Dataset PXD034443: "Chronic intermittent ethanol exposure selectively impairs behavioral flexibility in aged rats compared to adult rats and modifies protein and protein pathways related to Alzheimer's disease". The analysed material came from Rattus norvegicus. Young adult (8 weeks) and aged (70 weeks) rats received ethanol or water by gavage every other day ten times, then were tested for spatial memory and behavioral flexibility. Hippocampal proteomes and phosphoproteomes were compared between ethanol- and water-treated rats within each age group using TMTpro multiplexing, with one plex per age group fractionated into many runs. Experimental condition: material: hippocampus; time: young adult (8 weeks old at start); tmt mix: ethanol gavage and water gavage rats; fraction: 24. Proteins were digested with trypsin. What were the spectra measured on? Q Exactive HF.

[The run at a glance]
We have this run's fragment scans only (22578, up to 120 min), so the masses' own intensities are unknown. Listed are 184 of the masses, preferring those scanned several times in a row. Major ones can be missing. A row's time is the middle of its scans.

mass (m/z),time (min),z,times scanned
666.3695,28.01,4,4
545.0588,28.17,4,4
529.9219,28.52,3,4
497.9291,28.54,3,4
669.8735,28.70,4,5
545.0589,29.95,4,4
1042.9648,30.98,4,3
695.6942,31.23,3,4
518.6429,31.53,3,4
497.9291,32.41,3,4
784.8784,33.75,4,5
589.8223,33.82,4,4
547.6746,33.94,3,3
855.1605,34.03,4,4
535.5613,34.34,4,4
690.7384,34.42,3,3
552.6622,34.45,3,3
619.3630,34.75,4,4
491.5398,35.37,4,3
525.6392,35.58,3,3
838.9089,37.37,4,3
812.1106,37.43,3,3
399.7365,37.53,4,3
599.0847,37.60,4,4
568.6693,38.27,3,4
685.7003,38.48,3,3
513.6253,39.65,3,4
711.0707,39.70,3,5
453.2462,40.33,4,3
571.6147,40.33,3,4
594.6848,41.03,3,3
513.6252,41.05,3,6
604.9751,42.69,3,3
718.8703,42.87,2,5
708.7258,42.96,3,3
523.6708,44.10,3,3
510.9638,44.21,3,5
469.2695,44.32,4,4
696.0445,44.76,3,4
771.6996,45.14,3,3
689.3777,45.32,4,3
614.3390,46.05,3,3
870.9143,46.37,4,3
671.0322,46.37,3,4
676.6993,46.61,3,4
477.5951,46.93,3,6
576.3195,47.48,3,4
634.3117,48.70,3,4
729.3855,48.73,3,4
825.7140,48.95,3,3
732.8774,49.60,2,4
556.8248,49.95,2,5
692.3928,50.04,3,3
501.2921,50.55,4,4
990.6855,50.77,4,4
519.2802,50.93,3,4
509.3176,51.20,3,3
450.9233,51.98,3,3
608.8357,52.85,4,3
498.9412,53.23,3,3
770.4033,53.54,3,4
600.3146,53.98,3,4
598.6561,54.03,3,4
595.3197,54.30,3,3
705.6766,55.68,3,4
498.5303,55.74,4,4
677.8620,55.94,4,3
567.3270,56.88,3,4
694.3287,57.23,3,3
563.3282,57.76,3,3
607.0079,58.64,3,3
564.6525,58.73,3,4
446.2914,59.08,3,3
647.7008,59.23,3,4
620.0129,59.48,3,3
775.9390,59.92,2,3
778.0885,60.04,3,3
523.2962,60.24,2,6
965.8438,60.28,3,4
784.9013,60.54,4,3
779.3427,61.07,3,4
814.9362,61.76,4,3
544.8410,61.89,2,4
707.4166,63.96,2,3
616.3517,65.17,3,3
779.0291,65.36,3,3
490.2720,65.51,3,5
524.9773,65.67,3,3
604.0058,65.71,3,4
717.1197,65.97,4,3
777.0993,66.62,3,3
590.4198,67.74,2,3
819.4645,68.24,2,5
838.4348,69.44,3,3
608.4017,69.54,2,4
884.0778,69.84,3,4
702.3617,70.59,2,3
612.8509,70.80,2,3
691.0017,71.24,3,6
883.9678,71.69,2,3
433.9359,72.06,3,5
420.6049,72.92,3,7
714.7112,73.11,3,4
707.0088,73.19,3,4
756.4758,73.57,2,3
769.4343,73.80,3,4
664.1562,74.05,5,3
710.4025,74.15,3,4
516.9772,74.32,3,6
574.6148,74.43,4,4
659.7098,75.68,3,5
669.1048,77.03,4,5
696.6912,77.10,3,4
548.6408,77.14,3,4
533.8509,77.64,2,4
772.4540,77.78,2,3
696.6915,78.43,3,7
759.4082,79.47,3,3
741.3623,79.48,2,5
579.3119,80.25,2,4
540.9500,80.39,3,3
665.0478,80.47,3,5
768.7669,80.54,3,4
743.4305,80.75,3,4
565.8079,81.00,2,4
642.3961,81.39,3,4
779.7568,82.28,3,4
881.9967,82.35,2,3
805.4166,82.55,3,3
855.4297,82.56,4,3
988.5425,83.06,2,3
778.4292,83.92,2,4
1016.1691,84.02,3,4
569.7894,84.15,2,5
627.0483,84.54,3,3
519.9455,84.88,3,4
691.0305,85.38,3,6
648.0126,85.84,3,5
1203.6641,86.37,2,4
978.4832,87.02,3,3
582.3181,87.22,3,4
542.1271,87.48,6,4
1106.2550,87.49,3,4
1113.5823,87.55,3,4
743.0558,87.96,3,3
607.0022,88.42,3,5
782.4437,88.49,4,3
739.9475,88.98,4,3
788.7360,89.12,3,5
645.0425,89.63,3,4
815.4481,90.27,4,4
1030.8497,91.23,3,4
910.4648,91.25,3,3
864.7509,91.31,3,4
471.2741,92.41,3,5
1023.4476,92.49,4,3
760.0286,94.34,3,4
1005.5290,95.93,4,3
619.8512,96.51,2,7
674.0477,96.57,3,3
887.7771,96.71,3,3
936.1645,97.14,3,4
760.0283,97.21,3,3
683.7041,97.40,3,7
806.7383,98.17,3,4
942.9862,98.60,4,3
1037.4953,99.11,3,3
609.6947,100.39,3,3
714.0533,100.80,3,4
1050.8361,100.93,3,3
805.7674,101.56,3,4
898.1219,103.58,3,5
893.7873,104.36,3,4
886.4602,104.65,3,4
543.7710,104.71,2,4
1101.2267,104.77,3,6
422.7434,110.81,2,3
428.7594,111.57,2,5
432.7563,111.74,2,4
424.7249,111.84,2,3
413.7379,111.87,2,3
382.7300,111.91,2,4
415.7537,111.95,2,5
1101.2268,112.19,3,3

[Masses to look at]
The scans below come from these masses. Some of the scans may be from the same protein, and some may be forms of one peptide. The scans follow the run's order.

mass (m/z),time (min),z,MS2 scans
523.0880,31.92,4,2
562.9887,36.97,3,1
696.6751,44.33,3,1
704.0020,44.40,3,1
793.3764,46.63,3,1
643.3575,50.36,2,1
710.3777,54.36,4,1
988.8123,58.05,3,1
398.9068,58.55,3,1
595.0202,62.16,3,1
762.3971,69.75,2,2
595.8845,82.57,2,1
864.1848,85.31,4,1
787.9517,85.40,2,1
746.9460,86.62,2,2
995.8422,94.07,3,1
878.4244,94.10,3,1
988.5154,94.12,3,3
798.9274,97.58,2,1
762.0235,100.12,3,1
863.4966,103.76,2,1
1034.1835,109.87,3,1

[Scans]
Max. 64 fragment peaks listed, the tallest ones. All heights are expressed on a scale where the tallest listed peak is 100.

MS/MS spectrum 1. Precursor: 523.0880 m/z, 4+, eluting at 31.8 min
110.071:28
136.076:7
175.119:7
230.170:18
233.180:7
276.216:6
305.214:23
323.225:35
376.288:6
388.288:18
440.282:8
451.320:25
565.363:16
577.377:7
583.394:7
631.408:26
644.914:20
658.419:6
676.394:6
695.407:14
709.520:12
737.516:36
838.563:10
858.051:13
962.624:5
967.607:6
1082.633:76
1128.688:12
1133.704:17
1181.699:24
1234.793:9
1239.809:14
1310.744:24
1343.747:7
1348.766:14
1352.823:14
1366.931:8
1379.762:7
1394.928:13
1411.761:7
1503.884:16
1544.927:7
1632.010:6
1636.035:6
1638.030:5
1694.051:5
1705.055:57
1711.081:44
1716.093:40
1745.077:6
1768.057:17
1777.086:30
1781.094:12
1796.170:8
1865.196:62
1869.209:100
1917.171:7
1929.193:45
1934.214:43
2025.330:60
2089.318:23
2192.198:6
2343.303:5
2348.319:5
Possible peptides:
  (tmtpro)-K(tmtpro)PQK(tmtpro)PM(ox)K(tmtpro) (low, 55%)
  something else (low, 45%)
From: Vacuolar protein sorting 4 homolog B (Vps4b, A0ABK0L781), if the peptide is right
Explained peaks: tag ion (305.214) | y1 (451.320) | y3-CH4SO (631.408) | y3 (695.407) | a1 (709.520) | b1 (737.516) | b3 (962.624) | y6 (1352.823) | a4 (1366.931) | b4 (1394.928) | precursor (2089.318)

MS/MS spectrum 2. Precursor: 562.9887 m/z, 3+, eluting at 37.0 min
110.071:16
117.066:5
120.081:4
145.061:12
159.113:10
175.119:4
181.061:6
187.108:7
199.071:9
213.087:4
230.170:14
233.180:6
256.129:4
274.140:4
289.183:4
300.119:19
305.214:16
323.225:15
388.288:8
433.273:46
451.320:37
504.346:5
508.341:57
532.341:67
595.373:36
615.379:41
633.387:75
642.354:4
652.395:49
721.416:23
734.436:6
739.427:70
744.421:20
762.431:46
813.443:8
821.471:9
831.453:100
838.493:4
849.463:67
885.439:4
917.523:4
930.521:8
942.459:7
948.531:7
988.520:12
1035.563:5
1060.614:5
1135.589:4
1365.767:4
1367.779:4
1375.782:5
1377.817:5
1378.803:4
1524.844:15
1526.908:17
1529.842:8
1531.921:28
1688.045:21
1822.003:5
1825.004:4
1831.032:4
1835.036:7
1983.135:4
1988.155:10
Possible peptides:
  (tmtpro)-QVTESVSGSGK(tmtpro) (very high, 99%)
From: Protein CutA (Cuta, Q6MGD0)
Explained peaks: SG-CO internal (117.066) | SG internal (145.061) | SV-CO internal (159.113) | SV internal (187.108) | SVS-H2O internal (256.129) | SVS internal (274.140) | y3-H2O++ (289.183) | tag ion (305.214) | b1 (433.273) | y1 (451.320) | a2 (504.346) | y2 (508.341) | b2 (532.341) | y3 (595.373) | b3-H2O (615.379) | b3 (633.387) | y4 (652.395) | y5-H2O (721.416) | a4 (734.436) | y5 (739.427) | b4-H2O (744.421) | b4 (762.431) | y6-NH3 (821.471) | b5-H2O (831.453) | y6 (838.493) | b5 (849.463) | b6-H2O (930.521) | b6 (948.531) | b7 (1035.563)

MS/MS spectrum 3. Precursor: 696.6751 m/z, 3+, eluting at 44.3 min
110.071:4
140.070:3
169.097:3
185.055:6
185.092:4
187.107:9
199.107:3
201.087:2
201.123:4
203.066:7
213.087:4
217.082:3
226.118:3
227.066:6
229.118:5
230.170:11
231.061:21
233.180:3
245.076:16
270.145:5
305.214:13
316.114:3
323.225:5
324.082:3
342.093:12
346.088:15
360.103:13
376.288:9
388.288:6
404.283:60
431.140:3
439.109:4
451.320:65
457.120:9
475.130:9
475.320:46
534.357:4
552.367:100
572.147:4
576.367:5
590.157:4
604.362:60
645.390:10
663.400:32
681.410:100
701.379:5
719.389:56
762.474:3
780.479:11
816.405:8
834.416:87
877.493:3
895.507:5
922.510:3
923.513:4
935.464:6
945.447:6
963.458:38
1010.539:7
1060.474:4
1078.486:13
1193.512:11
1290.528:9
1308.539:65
Possible peptides:
  (tmtpro)-VAEDDEDDDVETK(tmtpro) (very high, 99%)
From: Prothymosin alpha (Ptma, P06302)
Explained peaks: AE internal (201.087) | VE-CO internal (201.123) | DD-CO internal (203.066) | ED-CO internal (217.082) | ED-H2O internal (227.066) | VE internal (229.118) | DD internal (231.061) | ED internal (245.076) | tag ion (305.214) | AED internal (316.114) | EDD-H2O internal (342.093) | DDD internal (346.088) | EDD internal (360.103) | a1 (376.288) | b1 (404.283) | AEDD internal (431.140) | y1 (451.320) | DDED internal (475.130) | b2 (475.320) | y2-H2O (534.357) | y2 (552.367) | a3 (576.367) | b3 (604.362) | y3-H2O (663.400) | y3 (681.410) | b4-H2O (701.379) | b4 (719.389) | y4-H2O (762.474) | y4 (780.479) | b5-H2O (816.405) | b5 (834.416) | y5-H2O (877.493) | y5 (895.507) | a6 (935.464) | b6-H2O (945.447) | b6 (963.458) | y6 (1010.539) | b7-H2O (1060.474) | b7 (1078.486) | b8 (1193.512) | b9-H2O (1290.528) | b9 (1308.539)

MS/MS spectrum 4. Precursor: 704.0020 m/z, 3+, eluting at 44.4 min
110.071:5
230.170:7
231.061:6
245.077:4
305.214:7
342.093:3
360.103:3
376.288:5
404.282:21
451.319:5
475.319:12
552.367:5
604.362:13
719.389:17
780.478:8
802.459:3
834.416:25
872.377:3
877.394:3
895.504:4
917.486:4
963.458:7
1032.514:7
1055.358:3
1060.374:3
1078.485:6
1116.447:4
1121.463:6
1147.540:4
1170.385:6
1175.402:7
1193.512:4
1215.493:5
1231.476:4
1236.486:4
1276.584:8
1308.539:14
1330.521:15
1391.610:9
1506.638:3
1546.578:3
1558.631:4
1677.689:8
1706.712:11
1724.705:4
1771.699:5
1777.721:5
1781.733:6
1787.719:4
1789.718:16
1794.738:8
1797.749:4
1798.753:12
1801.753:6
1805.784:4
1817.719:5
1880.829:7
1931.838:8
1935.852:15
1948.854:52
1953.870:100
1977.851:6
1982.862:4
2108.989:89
Against scan 3, this peptide measures about 21.98 Da heavier. Recurring here: scan 3's b4, b5, b6, b7, b8, y1, y2 and y4. Moved by the same mass: scan 3's b9 to 1330.521, y5 to 917.486, y6 to 1032.514.
Possible peptides:
  (tmtpro)-VAEDDEDDDVETK(tmtpro), carrying a sodium ion in place of a proton (+21.982 Da) at an undetermined site (high, 90%)
From: Prothymosin alpha (Ptma, P06302)
Explained peaks: tag ion (305.214) | EDD-H2O internal (342.093) | EDD internal (360.103) | a1 (376.288) | b1 (404.282) | y1 (451.319) | b2 (475.319) | y2 (552.367) | b3 (604.362) | b4 (719.389) | y4 (780.478) | b5 (834.416) | y5 (917.486) | b6 (963.458) | y6 (1032.514) | b7 (1078.485) | y7 (1147.540) | b8 (1193.512) | y8 (1276.584) | b9 (1330.521) | y9 (1391.610) | y10 (1506.638) | b11 (1558.631) | y12 (1706.712)

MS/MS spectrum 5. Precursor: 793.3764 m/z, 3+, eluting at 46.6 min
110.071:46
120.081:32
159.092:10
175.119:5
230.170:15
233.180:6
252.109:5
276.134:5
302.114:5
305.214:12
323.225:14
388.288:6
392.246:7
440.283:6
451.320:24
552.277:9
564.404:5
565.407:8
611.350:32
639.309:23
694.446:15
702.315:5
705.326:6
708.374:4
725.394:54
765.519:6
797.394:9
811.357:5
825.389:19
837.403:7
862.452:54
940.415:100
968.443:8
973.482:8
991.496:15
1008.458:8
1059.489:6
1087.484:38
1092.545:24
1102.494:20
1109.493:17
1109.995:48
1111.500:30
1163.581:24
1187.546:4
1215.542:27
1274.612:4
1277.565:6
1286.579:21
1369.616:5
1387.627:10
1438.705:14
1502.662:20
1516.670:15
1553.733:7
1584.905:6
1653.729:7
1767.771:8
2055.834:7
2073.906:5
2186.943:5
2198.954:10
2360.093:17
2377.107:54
Possible peptides:
  (tmtpro)-SC(cam)SWDFQATEHNC(cam)K(tmtpro) (very high, 99%)
From: Plexin C1 (Plxnc1, A0A8I5ZKT8)
Explained peaks: immonium H (110.071) | immonium F (120.081) | immonium W (159.092) | HN internal (252.109) | FQ internal (276.134) | WD internal (302.114) | tag ion (305.214) | b1 (392.246) | y1 (451.320) | b2 (552.277) | y2 (611.350) | b3 (639.309) | y3-NH3 (708.374) | y3 (725.394) | a4 (797.394) | b4 (825.389) | y4 (862.452) | b5 (940.415) | y5-H2O (973.482) | y5 (991.496) | a6 (1059.489) | b6 (1087.484) | y6 (1092.545) | y7 (1163.581) | a7 (1187.546) | b7 (1215.542) | y8-NH3 (1274.612) | b8 (1286.579) | b9-H2O (1369.616) | b9 (1387.627) | y9 (1438.705) | b10 (1516.670) | y10 (1553.733) | b11 (1653.729) | b12 (1767.771)

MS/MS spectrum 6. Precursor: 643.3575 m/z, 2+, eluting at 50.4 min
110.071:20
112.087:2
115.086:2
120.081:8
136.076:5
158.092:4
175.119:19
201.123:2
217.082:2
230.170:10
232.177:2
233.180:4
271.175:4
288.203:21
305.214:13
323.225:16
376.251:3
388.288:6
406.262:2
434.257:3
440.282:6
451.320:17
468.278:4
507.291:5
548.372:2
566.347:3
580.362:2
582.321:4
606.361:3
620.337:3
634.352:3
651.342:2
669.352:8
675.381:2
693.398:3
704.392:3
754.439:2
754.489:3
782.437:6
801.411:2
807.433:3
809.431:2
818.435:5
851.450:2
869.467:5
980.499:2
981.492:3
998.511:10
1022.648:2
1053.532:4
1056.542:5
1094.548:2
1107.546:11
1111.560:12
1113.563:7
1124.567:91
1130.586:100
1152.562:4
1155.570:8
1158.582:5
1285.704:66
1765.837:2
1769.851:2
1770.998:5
Possible peptides:
  (tmtpro)-YNSLSELR (very high, 99%)
From: Leucine-rich repeat transmembrane neuronal protein 1 (Lrrtm1, D4A6D8)
Explained peaks: immonium R-NH3 (112.087) | immonium Y (136.076) | y1-NH3 (158.092) | y1 (175.119) | y2-NH3 (271.175) | y2 (288.203) | tag ion (305.214) | a1 (440.282) | b1 (468.278) | b2 (582.321) | precursor-H2O++ (634.352) | b3-H2O (651.342) | b3 (669.352) | y6 (704.392) | a4 (754.439) | b4 (782.437) | y7-NH3 (801.411) | y7 (818.435) | b5-H2O (851.450) | b5 (869.467) | b6-H2O (980.499) | b6-NH3 (981.492) | b6 (998.511) | precursor (1285.704)

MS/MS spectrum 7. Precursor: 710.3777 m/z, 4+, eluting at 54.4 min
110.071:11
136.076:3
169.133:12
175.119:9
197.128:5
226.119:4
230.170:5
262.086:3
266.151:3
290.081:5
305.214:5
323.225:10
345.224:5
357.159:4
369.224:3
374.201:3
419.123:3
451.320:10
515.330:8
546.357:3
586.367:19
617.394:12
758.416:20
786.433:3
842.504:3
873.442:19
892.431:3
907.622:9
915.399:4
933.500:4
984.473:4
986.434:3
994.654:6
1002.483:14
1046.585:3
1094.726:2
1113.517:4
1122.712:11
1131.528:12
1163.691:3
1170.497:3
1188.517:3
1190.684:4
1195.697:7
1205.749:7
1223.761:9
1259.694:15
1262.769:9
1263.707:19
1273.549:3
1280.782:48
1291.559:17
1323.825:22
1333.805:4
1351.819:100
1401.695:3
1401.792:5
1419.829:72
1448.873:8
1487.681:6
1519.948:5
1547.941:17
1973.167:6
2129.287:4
Possible peptides:
  (tmtpro)-K(tmtpro)GISQTGAPVC(cam)EEDGDAGLGIR (very high, 99%)
From: TP53-binding protein 1 (Tp53bp1, F1M842)
Explained peaks: PV-CO internal (169.133) | y1 (175.119) | PV internal (197.128) | GAP internal (226.119) | C(cam)E-CO internal (262.086) | C(cam)E internal (290.081) | tag ion (305.214) | y3 (345.224) | PVC(cam) internal (357.159) | C(cam)EE internal (419.123) | y5 (515.330) | y6 (586.367) | y8 (758.416) | y9 (873.442) | b3 (907.622) | y10-H2O (984.473) | b4 (994.654) | y10 (1002.483) | y11-H2O (1113.517) | b5 (1122.712) | y11 (1131.528) | b6-H2O (1205.749) | b6 (1223.761) | b7-H2O (1262.769) | y12-H2O (1273.549) | b7 (1280.782) | y12 (1291.559) | a8 (1323.825) | b8-H2O (1333.805) | b8 (1351.819) | b9 (1448.873) | y14 (1487.681) | a10 (1519.948) | b10 (1547.941)

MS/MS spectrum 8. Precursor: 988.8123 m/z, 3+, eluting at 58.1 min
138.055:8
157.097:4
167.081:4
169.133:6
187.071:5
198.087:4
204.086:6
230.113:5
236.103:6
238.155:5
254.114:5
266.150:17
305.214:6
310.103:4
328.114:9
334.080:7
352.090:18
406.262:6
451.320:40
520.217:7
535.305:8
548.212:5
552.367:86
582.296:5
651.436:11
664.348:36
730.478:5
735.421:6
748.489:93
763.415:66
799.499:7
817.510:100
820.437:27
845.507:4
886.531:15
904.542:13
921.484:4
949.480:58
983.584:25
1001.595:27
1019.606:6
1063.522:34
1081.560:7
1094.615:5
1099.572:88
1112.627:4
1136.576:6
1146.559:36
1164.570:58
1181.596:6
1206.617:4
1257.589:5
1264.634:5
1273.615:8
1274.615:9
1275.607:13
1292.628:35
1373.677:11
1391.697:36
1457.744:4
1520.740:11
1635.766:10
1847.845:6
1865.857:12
Possible peptides:
  (tmtpro)-TEEVGENTQVEDTEPSS(ph)PVTK(tmtpro) (very high, 98%)
From: TP53-binding protein 1 (Tp53bp1, F1M842)
Explained peaks: VG internal (157.097) | GE internal (187.071) | TQ internal (230.113) | tag ion (305.214) | PSS(ph)-H2O internal (334.080) | PSS(ph) internal (352.090) | b1 (406.262) | y1 (451.320) | b2 (535.305) | PSS(ph)PV internal (548.212) | y2 (552.367) | y3 (651.436) | b3 (664.348) | y4-H2O (730.478) | a4 (735.421) | y4 (748.489) | b4 (763.415) | y5-H3PO4 (817.510) | b5 (820.437) | y6-H3PO4 (904.542) | a6 (921.484) | b6 (949.480) | y7-H3PO4 (1001.595) | b7 (1063.522) | y7-H2O (1081.560) | y7 (1099.572) | a8 (1136.576) | b8-H2O (1146.559) | b8 (1164.570) | a9 (1264.634) | b9-H2O (1274.615) | b9-NH3 (1275.607) | b9 (1292.628) | b10-H2O (1373.677) | b10 (1391.697) | b11 (1520.740) | b12 (1635.766) | b14-H2O (1847.845) | b14 (1865.857)

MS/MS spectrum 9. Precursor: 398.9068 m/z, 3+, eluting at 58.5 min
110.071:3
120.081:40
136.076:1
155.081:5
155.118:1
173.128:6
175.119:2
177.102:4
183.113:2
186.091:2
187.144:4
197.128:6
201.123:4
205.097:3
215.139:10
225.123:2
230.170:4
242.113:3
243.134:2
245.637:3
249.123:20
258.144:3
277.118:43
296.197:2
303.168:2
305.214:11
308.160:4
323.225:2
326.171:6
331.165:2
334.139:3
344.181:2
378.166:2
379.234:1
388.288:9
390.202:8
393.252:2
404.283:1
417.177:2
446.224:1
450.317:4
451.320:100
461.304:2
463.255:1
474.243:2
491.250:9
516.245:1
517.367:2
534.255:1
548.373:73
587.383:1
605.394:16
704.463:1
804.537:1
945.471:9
Possible peptides:
  FEITVGPK(tmtpro) (very high, 99%)
From: AP-3 complex subunit mu-2 (Ap3m2, P53678)
Explained peaks: immonium F (120.081) | GP internal (155.081) | TV-CO internal (173.128) | TV-H2O internal (183.113) | IT-CO internal (187.144) | IT-H2O internal (197.128) | TV internal (201.123) | IT internal (215.139) | EI-H2O internal (225.123) | EI internal (243.134) | a2 (249.123) | TVG internal (258.144) | b2 (277.118) | tag ion (305.214) | EIT-H2O internal (326.171) | EIT internal (344.181) | b3 (390.202) | y1 (451.320) | a4 (463.255) | b4 (491.250) | y2 (548.373) | y3-H2O (587.383) | y3 (605.394) | y4 (704.463)

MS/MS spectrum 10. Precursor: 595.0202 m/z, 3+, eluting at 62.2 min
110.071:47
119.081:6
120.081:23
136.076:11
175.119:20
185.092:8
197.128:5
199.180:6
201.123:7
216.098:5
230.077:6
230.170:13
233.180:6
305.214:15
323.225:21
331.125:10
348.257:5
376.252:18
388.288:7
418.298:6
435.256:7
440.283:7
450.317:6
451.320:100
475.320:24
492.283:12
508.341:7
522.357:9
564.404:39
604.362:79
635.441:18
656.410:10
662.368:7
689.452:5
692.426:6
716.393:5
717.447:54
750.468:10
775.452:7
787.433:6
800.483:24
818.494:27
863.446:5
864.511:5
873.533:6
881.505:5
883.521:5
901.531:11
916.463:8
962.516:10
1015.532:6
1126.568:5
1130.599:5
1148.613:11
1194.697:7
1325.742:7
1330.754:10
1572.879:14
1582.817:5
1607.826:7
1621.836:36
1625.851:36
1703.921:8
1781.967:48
Possible peptides:
  (tmtpro)-AVELTTNDAIK(tmtpro) (very high, 99%)
From: Methionine synthase reductase (Mtrr, Q498R1)
Explained peaks: TN internal (216.098) | ND internal (230.077) | tag ion (305.214) | TND internal (331.125) | a1 (348.257) | b1 (376.252) | y1 (451.320) | b2 (475.320) | y2 (564.404) | b3 (604.362) | y3 (635.441) | a4 (689.452) | b4 (717.447) | y4 (750.468) | b5-H2O (800.483) | b5 (818.494) | y5 (864.511) | b6-H2O (901.531) | b8-H2O (1130.599) | b8 (1148.613)

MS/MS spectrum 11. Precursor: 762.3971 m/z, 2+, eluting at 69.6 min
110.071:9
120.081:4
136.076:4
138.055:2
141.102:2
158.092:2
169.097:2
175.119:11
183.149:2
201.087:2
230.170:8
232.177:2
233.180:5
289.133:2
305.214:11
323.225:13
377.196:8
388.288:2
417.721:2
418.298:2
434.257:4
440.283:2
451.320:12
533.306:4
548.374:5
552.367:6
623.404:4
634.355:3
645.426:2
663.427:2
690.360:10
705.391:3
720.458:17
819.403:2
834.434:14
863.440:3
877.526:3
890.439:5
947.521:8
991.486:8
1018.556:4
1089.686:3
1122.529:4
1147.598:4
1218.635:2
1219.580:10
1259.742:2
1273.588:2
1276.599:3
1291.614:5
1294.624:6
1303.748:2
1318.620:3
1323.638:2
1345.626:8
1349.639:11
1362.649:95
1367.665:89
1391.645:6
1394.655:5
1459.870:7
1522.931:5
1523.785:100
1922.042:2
Possible peptides:
  (tmtpro)-PMTAELAEAMR (very high, 99%)
From: Contactin-associated protein 1 (Cntnap1, P97846)
Explained peaks: y1-NH3 (158.092) | y1 (175.119) | y2-NH3 (289.133) | tag ion (305.214) | y3 (377.196) | b2 (533.306) | b3 (634.355) | y6 (690.360) | b4 (705.391) | y7 (819.403) | b5 (834.434) | y8 (890.439) | b6 (947.521) | y9 (991.486) | b7 (1018.556) | y10 (1122.529) | b8 (1147.598) | b9 (1218.635) | precursor (1523.785)

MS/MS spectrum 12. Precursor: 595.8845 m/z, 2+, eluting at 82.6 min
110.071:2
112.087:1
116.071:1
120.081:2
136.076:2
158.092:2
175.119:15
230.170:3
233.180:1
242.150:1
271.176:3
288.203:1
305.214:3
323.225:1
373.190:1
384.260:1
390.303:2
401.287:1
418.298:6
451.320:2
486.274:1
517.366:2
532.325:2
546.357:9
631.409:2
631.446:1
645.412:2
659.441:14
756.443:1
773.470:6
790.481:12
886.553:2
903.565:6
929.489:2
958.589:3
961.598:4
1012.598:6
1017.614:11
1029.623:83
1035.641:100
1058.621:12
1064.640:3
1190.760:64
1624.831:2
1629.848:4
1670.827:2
Possible peptides:
  (tmtpro)-IQIMLLR (very high, 99%)
From: EFR3 homolog A (Efr3a, A0ABK0LXL3)
Explained peaks: immonium R-NH3 (112.087) | y1-NH3 (158.092) | y1 (175.119) | y2-NH3 (271.176) | y2 (288.203) | tag ion (305.214) | QIM internal (373.190) | y3-NH3 (384.260) | a1 (390.303) | y3 (401.287) | b1 (418.298) | QIML internal (486.274) | y4 (532.325) | b2 (546.357) | a3 (631.446) | y5 (645.412) | b3 (659.441) | y6-NH3 (756.443) | y6 (773.470) | b4 (790.481) | b5 (903.565) | precursor (1190.760)

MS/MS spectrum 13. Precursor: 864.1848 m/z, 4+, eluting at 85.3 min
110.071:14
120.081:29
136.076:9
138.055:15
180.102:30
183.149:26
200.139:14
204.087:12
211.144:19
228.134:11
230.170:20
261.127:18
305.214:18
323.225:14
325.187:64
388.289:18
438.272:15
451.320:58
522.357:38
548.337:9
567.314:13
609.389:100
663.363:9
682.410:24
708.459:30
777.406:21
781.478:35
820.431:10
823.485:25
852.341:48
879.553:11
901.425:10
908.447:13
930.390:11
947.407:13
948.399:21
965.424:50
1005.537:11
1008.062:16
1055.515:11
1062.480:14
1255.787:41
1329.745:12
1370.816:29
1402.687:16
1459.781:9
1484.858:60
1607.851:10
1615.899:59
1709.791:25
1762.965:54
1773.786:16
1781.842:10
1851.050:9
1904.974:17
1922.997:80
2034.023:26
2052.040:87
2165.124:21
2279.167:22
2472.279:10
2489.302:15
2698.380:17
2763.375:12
Possible peptides:
  LM(ox)SSNSTDLPLNIEC(cam)FMNDK(tmtpro)DVSAK(tmtpro) (very high, 99%)
From: Heat shock protein 105 kDa (Hsph1, Q66HA8)
Explained peaks: immonium F (120.081) | LP-CO internal (183.149) | LN-CO internal (200.139) | LP internal (211.144) | LN internal (228.134) | b2 (261.127) | tag ion (305.214) | PLN internal (325.187) | LPLN internal (438.272) | y1 (451.320) | y2 (522.357) | DK(tmtpro) internal (548.337) | PLNIE internal (567.314) | y3 (609.389) | DK(tmtpro)D internal (663.363) | y4 (708.459) | NDK(tmtpro)D internal (777.406) | y5 (823.485) | b8 (852.341) | b9-CH4SO (901.425) | b9-H2O (947.407) | b9-NH3 (948.399) | b9 (965.424) | b10 (1062.480) | y6 (1255.787) | y7 (1370.816) | b13 (1402.687) | y8 (1484.858) | y9 (1615.899) | y10 (1762.965) | y11-H2O (1904.974) | y11 (1922.997) | y12-H2O (2034.023) | y12 (2052.040) | y13 (2165.124) | y14 (2279.167) | y16-NH3 (2472.279) | y16 (2489.302)

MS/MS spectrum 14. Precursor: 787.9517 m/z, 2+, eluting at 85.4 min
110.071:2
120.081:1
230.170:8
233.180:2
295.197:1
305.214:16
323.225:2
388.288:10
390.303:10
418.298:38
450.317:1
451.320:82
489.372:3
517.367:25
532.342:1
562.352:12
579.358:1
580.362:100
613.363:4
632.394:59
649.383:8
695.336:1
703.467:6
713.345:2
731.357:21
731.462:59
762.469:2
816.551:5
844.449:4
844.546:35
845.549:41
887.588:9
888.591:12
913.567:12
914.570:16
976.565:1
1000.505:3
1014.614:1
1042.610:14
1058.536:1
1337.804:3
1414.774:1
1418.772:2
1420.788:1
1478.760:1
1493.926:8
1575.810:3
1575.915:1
Possible peptides:
  (tmtpro)-LVDVIC(triox)EK(tmtpro) (high, 90%)
From: Ras-related protein Rab-3A (Rab3a, P63012)
Explained peaks: tag ion (305.214) | a1 (390.303) | b1 (418.298) | y1 (451.320) | a2 (489.372) | b2 (517.367) | y2-H2O (562.352) | y2 (580.362) | b3 (632.394) | a4 (703.467) | y3-H2O (713.345) | y3 (731.357) | b4 (731.462) | a5 (816.551) | b5 (844.546) | y6 (1058.536)

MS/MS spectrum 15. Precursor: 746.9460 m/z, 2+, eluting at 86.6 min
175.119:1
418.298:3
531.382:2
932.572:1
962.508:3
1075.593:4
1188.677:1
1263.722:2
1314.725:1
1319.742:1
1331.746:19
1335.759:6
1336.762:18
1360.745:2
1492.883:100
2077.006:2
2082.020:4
Possible peptides:
  (tmtpro)-LISLNSLC(cam)LR (high, 90%)
From: Leucine-rich repeat transmembrane neuronal protein 1 (Lrrtm1, D4A6D8)
Explained peaks: y1 (175.119) | b1 (418.298) | b2 (531.382) | b6 (932.572) | y8 (962.508) | y9 (1075.593) | precursor (1492.883)

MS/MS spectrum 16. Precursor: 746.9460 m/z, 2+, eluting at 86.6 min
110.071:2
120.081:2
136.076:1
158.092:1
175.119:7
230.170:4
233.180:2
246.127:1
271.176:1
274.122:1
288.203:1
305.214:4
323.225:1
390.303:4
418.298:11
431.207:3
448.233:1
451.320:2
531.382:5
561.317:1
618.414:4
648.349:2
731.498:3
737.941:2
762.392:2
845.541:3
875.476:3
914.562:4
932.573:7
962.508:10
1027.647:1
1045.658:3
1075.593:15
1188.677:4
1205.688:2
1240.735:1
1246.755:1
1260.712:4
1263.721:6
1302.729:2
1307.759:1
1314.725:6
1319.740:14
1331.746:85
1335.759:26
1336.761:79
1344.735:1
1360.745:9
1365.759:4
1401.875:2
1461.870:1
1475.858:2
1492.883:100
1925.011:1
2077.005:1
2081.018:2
The same precursor as scan 15 and at about the same time. Shared peaks include that scan's b1, b2, b6, y1, y8 and y9.
Possible peptides:
  (tmtpro)-LISLNSLC(cam)LR (very high, 99%)
From: Leucine-rich repeat transmembrane neuronal protein 1 (Lrrtm1, D4A6D8)
Explained peaks: y1-NH3 (158.092) | y1 (175.119) | y2-NH3 (271.176) | y2 (288.203) | tag ion (305.214) | a1 (390.303) | b1 (418.298) | y3-NH3 (431.207) | y3 (448.233) | b2 (531.382) | y4 (561.317) | b3 (618.414) | y5 (648.349) | b4 (731.498) | precursor-H2O++ (737.941) | y6 (762.392) | b5 (845.541) | y7 (875.476) | b6-H2O (914.562) | b6 (932.573) | y8 (962.508) | b7-H2O (1027.647) | b7 (1045.658) | y9 (1075.593) | b8 (1205.688) | precursor (1492.883)

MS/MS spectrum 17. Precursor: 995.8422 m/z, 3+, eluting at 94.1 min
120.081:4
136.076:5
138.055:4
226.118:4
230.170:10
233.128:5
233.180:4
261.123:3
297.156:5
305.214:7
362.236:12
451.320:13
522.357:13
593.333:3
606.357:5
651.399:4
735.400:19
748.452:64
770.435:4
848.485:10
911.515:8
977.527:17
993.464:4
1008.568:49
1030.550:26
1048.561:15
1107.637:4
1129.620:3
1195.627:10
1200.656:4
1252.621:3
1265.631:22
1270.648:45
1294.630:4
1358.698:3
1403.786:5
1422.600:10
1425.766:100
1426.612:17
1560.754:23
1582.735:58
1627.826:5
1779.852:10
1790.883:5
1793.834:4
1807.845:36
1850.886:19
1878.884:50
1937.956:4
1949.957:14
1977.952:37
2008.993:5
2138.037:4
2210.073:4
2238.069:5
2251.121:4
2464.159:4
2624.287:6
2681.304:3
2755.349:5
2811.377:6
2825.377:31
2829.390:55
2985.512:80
Possible peptides:
  (tmtpro)-GPFELEAFYSDPQAVPYPEAK(tmtpro) with a sodium ion in place of a proton (+21.982 Da); the site is not settled (high, 90%)
From: Heat shock protein 105 kDa (Hsph1, Q66HA8)
Explained peaks: immonium F (120.081) | immonium Y (136.076) | PQ internal (226.118) | PY-CO internal (233.128) | PY internal (261.123) | PQA internal (297.156) | tag ion (305.214) | b1 (362.236) | y1 (451.320) | y2 (522.357) | b3 (606.357) | y3 (651.399) | b4 (735.400) | y4 (748.452) | b5 (848.485) | y5 (911.515) | b6 (977.527) | y6 (1008.568) | b7-H2O (1030.550) | b7 (1048.561) | y7 (1107.637) | b8 (1195.627) | b9 (1358.698) | y10 (1403.786) | b11 (1582.735) | y12 (1627.826) | a13 (1779.852) | y13 (1790.883) | b13 (1807.845) | a14 (1850.886) | b14 (1878.884) | y14 (1937.956) | a15 (1949.957) | b15 (1977.952) | y15 (2008.993) | y16 (2138.037) | a17 (2210.073) | b17 (2238.069) | y17 (2251.121) | b19 (2464.159) | y20 (2624.287) | precursor (2985.512)

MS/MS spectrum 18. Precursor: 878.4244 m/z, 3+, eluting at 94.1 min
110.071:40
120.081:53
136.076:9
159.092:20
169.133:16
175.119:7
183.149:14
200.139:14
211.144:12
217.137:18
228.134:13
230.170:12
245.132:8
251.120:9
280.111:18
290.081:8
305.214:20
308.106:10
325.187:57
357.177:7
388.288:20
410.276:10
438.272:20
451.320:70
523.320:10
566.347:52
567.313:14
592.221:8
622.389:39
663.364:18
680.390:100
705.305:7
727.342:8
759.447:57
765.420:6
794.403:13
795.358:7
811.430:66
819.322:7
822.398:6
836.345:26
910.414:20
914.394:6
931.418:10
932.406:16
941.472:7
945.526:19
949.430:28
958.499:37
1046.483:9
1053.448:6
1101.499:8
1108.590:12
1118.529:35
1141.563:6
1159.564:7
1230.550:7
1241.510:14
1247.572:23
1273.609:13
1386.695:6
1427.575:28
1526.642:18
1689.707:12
Possible peptides:
  LMSSNSTDLPLNIEC(cam)FMNDK(tmtpro) (very high, 99%)
From: Heat shock protein 105 kDa (Hsph1, Q66HA8)
Explained peaks: immonium F (120.081) | LP-CO internal (183.149) | LN-CO internal (200.139) | LP internal (211.144) | a2 (217.137) | LN internal (228.134) | b2 (245.132) | C(cam)F-CO internal (280.111) | EC(cam) internal (290.081) | tag ion (305.214) | C(cam)F internal (308.106) | PLN internal (325.187) | NIE internal (357.177) | LPLN internal (438.272) | y1 (451.320) | y2 (566.347) | PLNIE internal (567.313) | y3-NH3 (663.364) | y3 (680.390) | PLNIEC(cam) internal (727.342) | y4 (811.430) | b8-NH3 (819.322) | b8 (836.345) | b9-H2O (931.418) | b9-NH3 (932.406) | y5-NH3 (941.472) | b9 (949.430) | y5 (958.499) | b10 (1046.483) | y6-NH3 (1101.499) | y6 (1118.529) | b11-H2O (1141.563) | b11 (1159.564) | y7-NH3 (1230.550) | y7 (1247.572) | b12 (1273.609) | b13 (1386.695)

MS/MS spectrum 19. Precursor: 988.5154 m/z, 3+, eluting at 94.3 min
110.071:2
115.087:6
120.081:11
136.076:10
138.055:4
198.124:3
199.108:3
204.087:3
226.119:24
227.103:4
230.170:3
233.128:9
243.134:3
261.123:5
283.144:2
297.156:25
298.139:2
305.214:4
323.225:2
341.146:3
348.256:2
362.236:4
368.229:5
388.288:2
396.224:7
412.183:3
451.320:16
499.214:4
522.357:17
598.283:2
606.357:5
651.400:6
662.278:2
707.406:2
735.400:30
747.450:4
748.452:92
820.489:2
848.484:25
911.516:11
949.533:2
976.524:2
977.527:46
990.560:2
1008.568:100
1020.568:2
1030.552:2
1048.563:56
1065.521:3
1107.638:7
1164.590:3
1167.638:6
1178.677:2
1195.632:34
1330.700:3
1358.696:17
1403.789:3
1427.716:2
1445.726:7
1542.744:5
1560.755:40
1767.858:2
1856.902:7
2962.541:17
Compared with scan 17, this peptide measures about 21.98 Da lighter. Shared peaks include that scan's y1, y2, y3, y4, y5, y6, y7 and y10. Moved by the same mass: scan 17's b11 to 1560.755, b14 to 1856.902.
Possible peptides:
  (tmtpro)-GPFELEAFYSDPQAVPYPEAK(tmtpro) (very high, 99%)
From: Heat shock protein 105 kDa (Hsph1, Q66HA8)
Explained peaks: immonium F (120.081) | immonium Y (136.076) | PQ-CO internal (198.124) | PE-CO internal (199.108) | PQ internal (226.119) | PE internal (227.103) | PY-CO internal (233.128) | EL internal (243.134) | PY internal (261.123) | PQA internal (297.156) | PEA internal (298.139) | tag ion (305.214) | DPQ internal (341.146) | b1 (362.236) | PQAV internal (396.224) | DPQA internal (412.183) | y1 (451.320) | y2 (522.357) | b3 (606.357) | y3 (651.400) | a4 (707.406) | b4 (735.400) | y4 (748.452) | a5 (820.489) | b5 (848.484) | y5 (911.516) | a6 (949.533) | b6 (977.527) | y6-H2O (990.560) | y6 (1008.568) | a7 (1020.568) | b7-H2O (1030.552) | b7 (1048.563) | y7 (1107.638) | a8 (1167.638) | y8 (1178.677) | b8 (1195.632) | a9 (1330.700) | b9 (1358.696) | y10 (1403.789) | b10-H2O (1427.716) | b10 (1445.726) | b11-H2O (1542.744) | b11 (1560.755) | b13-H2O (1767.858) | b14 (1856.902)

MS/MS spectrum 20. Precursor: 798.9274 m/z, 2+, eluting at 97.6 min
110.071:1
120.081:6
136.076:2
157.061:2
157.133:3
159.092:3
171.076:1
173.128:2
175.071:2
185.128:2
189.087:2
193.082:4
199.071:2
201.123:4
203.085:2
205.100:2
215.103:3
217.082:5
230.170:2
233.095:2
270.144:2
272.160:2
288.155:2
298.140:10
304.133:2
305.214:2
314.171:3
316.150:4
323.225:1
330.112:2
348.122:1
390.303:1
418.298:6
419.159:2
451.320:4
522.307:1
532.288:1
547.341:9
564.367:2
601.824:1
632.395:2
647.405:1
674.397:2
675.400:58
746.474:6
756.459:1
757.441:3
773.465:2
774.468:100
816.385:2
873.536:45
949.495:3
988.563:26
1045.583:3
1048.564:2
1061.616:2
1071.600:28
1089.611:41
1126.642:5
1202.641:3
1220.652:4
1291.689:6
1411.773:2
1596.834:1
Possible peptides:
  (tmtpro)-LEQVVDTMALSS (very high, 99%)
From: Plexin-A1 (Plxna1, A0A8I6AGW9)
Explained peaks: AL-CO internal (157.133) | LS-CO internal (173.128) | y2-H2O (175.071) | AL internal (185.128) | DT-CO internal (189.087) | y2 (193.082) | DT-H2O internal (199.071) | LS internal (201.123) | MA internal (203.085) | TM-CO internal (205.100) | VD internal (215.103) | DT internal (217.082) | TM internal (233.095) | ALS internal (272.160) | y3-H2O (288.155) | VDT-H2O internal (298.140) | TMA internal (304.133) | tag ion (305.214) | VVD internal (314.171) | VDT internal (316.150) | DTM-H2O internal (330.112) | DTM internal (348.122) | a1 (390.303) | b1 (418.298) | DTMA internal (419.159) | b2 (547.341) | a3 (647.405) | b3 (675.400) | a4 (746.474) | b4-H2O (756.459) | b4-NH3 (757.441) | b4 (774.468) | b5 (873.536) | b6 (988.563) | a7 (1061.616) | b7-H2O (1071.600) | b7 (1089.611) | b8-H2O (1202.641) | b8 (1220.652) | b9 (1291.689)

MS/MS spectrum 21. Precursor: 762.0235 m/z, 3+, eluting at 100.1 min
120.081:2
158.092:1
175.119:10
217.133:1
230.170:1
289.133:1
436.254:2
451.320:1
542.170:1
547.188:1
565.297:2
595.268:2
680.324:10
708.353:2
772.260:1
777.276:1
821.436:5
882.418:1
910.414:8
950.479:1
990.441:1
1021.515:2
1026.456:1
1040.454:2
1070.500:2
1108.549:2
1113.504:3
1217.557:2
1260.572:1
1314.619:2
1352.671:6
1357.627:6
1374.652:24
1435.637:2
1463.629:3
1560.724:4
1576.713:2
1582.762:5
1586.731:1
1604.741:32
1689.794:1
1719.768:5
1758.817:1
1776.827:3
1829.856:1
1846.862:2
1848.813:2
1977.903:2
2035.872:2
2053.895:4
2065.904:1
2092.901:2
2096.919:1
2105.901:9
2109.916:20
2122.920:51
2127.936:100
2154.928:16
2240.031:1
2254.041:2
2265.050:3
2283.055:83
Possible peptides: no reliable match

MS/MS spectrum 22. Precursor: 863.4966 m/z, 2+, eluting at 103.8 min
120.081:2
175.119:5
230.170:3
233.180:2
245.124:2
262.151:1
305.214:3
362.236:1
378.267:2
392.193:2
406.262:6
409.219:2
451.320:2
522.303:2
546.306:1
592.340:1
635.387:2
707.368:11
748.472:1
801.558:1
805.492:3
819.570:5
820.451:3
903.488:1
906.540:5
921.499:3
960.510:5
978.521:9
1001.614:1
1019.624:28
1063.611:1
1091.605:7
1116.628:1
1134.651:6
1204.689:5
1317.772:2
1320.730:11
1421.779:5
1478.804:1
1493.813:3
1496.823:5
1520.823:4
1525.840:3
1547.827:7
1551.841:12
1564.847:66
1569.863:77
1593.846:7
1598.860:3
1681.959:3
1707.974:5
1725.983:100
Possible peptides:
  (tmtpro)-TWDLTGLLLFSR (very high, 99%)
From: Contactin-associated protein 1 (Cntnap1, P97846)
Explained peaks: immonium F (120.081) | y1 (175.119) | y2-NH3 (245.124) | y2 (262.151) | tag ion (305.214) | a1 (378.267) | y3-NH3 (392.193) | b1 (406.262) | y3 (409.219) | y4 (522.303) | b2 (592.340) | y5 (635.387) | b3 (707.368) | y6 (748.472) | y7 (805.492) | b4 (820.451) | b5-H2O (903.488) | y8 (906.540) | b5 (921.499) | b6-H2O (960.510) | b6 (978.521) | y9-H2O (1001.614) | y9 (1019.624) | a7 (1063.611) | b7 (1091.605) | y10 (1134.651) | b8 (1204.689) | b9 (1317.772) | y11 (1320.730) | precursor (1725.983)

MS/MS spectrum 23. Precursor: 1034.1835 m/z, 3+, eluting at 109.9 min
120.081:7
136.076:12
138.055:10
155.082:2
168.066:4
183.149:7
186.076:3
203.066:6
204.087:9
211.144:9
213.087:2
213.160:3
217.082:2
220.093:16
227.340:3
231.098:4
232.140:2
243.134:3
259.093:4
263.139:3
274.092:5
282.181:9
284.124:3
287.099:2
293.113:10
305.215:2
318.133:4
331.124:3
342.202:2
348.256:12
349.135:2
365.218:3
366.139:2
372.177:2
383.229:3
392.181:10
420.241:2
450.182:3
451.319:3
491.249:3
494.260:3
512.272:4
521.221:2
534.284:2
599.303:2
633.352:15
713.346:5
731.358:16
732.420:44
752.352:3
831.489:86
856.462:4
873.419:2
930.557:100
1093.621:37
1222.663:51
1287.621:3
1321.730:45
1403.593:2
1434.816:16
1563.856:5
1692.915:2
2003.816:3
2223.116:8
Possible peptides:
  (tmtpro)-DNVVVVYEVLEEMLDNGFPLATESN (very high, 99%)
From: AP-3 complex subunit mu-2 (Ap3m2, P53678)
Explained peaks: immonium F (120.081) | immonium Y (136.076) | PL-CO internal (183.149) | y2-NH3 (203.066) | PL internal (211.144) | TE-H2O internal (213.087) | VL internal (213.160) | ES internal (217.082) | y2 (220.093) | TE internal (231.098) | LE internal (243.134) | EE internal (259.093) | VY internal (263.139) | PLA internal (282.181) | DNG internal (287.099) | YE internal (293.113) | tag ion (305.215) | y3-H2O (331.124) | EVL internal (342.202) | y3 (349.135) | LEE internal (372.177) | PLAT internal (383.229) | VYE internal (392.181) | b1 (420.241) | y4 (450.182) | VVYE internal (491.249) | PLATE internal (512.272) | y5 (521.221) | b2 (534.284) | PLATES internal (599.303) | b3 (633.352) | y7-H2O (713.346) | y7 (731.358) | b4 (732.420) | b5 (831.489) | b6 (930.557) | b7 (1093.621) | b8 (1222.663) | b9 (1321.730) | b10 (1434.816) | b11 (1563.856) | b12 (1692.915) | b17 (2223.116)

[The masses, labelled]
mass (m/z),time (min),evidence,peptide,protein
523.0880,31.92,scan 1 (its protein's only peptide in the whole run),(tmtpro)-K(tmtpro)PQK(tmtpro)PM(ox)K(tmtpro) (uncertain),"Vps4b, if the peptide is right (rests on one peptide)"
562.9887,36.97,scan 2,(tmtpro)-QVTESVSGSGK(tmtpro),Cuta
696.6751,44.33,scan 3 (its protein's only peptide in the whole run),(tmtpro)-VAEDDEDDDVETK(tmtpro),Ptma (rests on one peptide)
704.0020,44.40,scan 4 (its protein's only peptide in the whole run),"(tmtpro)-VAEDDEDDDVETK(tmtpro), carrying a sodium ion in place of a proton (+21.982 Da) at an undetermined site",Ptma (rests on one peptide)
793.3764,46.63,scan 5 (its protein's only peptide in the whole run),(tmtpro)-SC(cam)SWDFQATEHNC(cam)K(tmtpro),Plxnc1 (rests on one peptide)
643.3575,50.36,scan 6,(tmtpro)-YNSLSELR,Lrrtm1
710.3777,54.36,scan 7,(tmtpro)-K(tmtpro)GISQTGAPVC(cam)EEDGDAGLGIR,Tp53bp1
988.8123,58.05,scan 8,(tmtpro)-TEEVGENTQVEDTEPSS(ph)PVTK(tmtpro),Tp53bp1
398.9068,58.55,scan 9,FEITVGPK(tmtpro),Ap3m2
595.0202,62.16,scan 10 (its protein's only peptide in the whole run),(tmtpro)-AVELTTNDAIK(tmtpro),Mtrr (rests on one peptide)
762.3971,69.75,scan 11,(tmtpro)-PMTAELAEAMR,Cntnap1
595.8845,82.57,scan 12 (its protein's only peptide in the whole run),(tmtpro)-IQIMLLR,Efr3a (rests on one peptide)
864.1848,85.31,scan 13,LM(ox)SSNSTDLPLNIEC(cam)FMNDK(tmtpro)DVSAK(tmtpro),Hsph1
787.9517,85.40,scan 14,(tmtpro)-LVDVIC(triox)EK(tmtpro),Rab3a
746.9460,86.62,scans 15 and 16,(tmtpro)-LISLNSLC(cam)LR,Lrrtm1
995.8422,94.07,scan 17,(tmtpro)-GPFELEAFYSDPQAVPYPEAK(tmtpro) + a sodium ion in place of a proton (+21.982 Da) (site open),Hsph1
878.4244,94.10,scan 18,LMSSNSTDLPLNIEC(cam)FMNDK(tmtpro),Hsph1
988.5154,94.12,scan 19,(tmtpro)-GPFELEAFYSDPQAVPYPEAK(tmtpro),Hsph1
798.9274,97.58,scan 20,(tmtpro)-LEQVVDTMALSS,Plxna1
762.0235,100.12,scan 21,unknown,-
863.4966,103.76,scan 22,(tmtpro)-TWDLTGLLLFSR,Cntnap1
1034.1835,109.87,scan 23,(tmtpro)-DNVVVVYEVLEEMLDNGFPLATESN,Ap3m2

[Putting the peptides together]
- Scans 6, 15 and 16: 2 peptides of Leucine-rich repeat transmembrane neuronal protein 1 (Lrrtm1, D4A6D8). These scans cover residues 74-81 and 232-241 of its 523 residues.
- Scans 7 and 8: 2 peptides of TP53-binding protein 1 (Tp53bp1, F1M842). These scans cover residues 538-558 and 1365-1386 of its 1972 residues.
- Scans 9 and 23: 2 peptides of AP-3 complex subunit mu-2 (Ap3m2, P53678). These scans cover residues 104-128 and 291-298 of its 418 residues.
- Scans 11 and 22: 2 peptides of Contactin-associated protein 1 (Cntnap1, P97846). These scans cover residues 392-403 and 1231-1241 of its 1381 residues.
- Scans 13, 17, 18 and 19: 3 peptides of Heat shock protein 105 kDa (Hsph1, Q66HA8). These scans cover residues 276-300 and 438-458 of its 858 residues.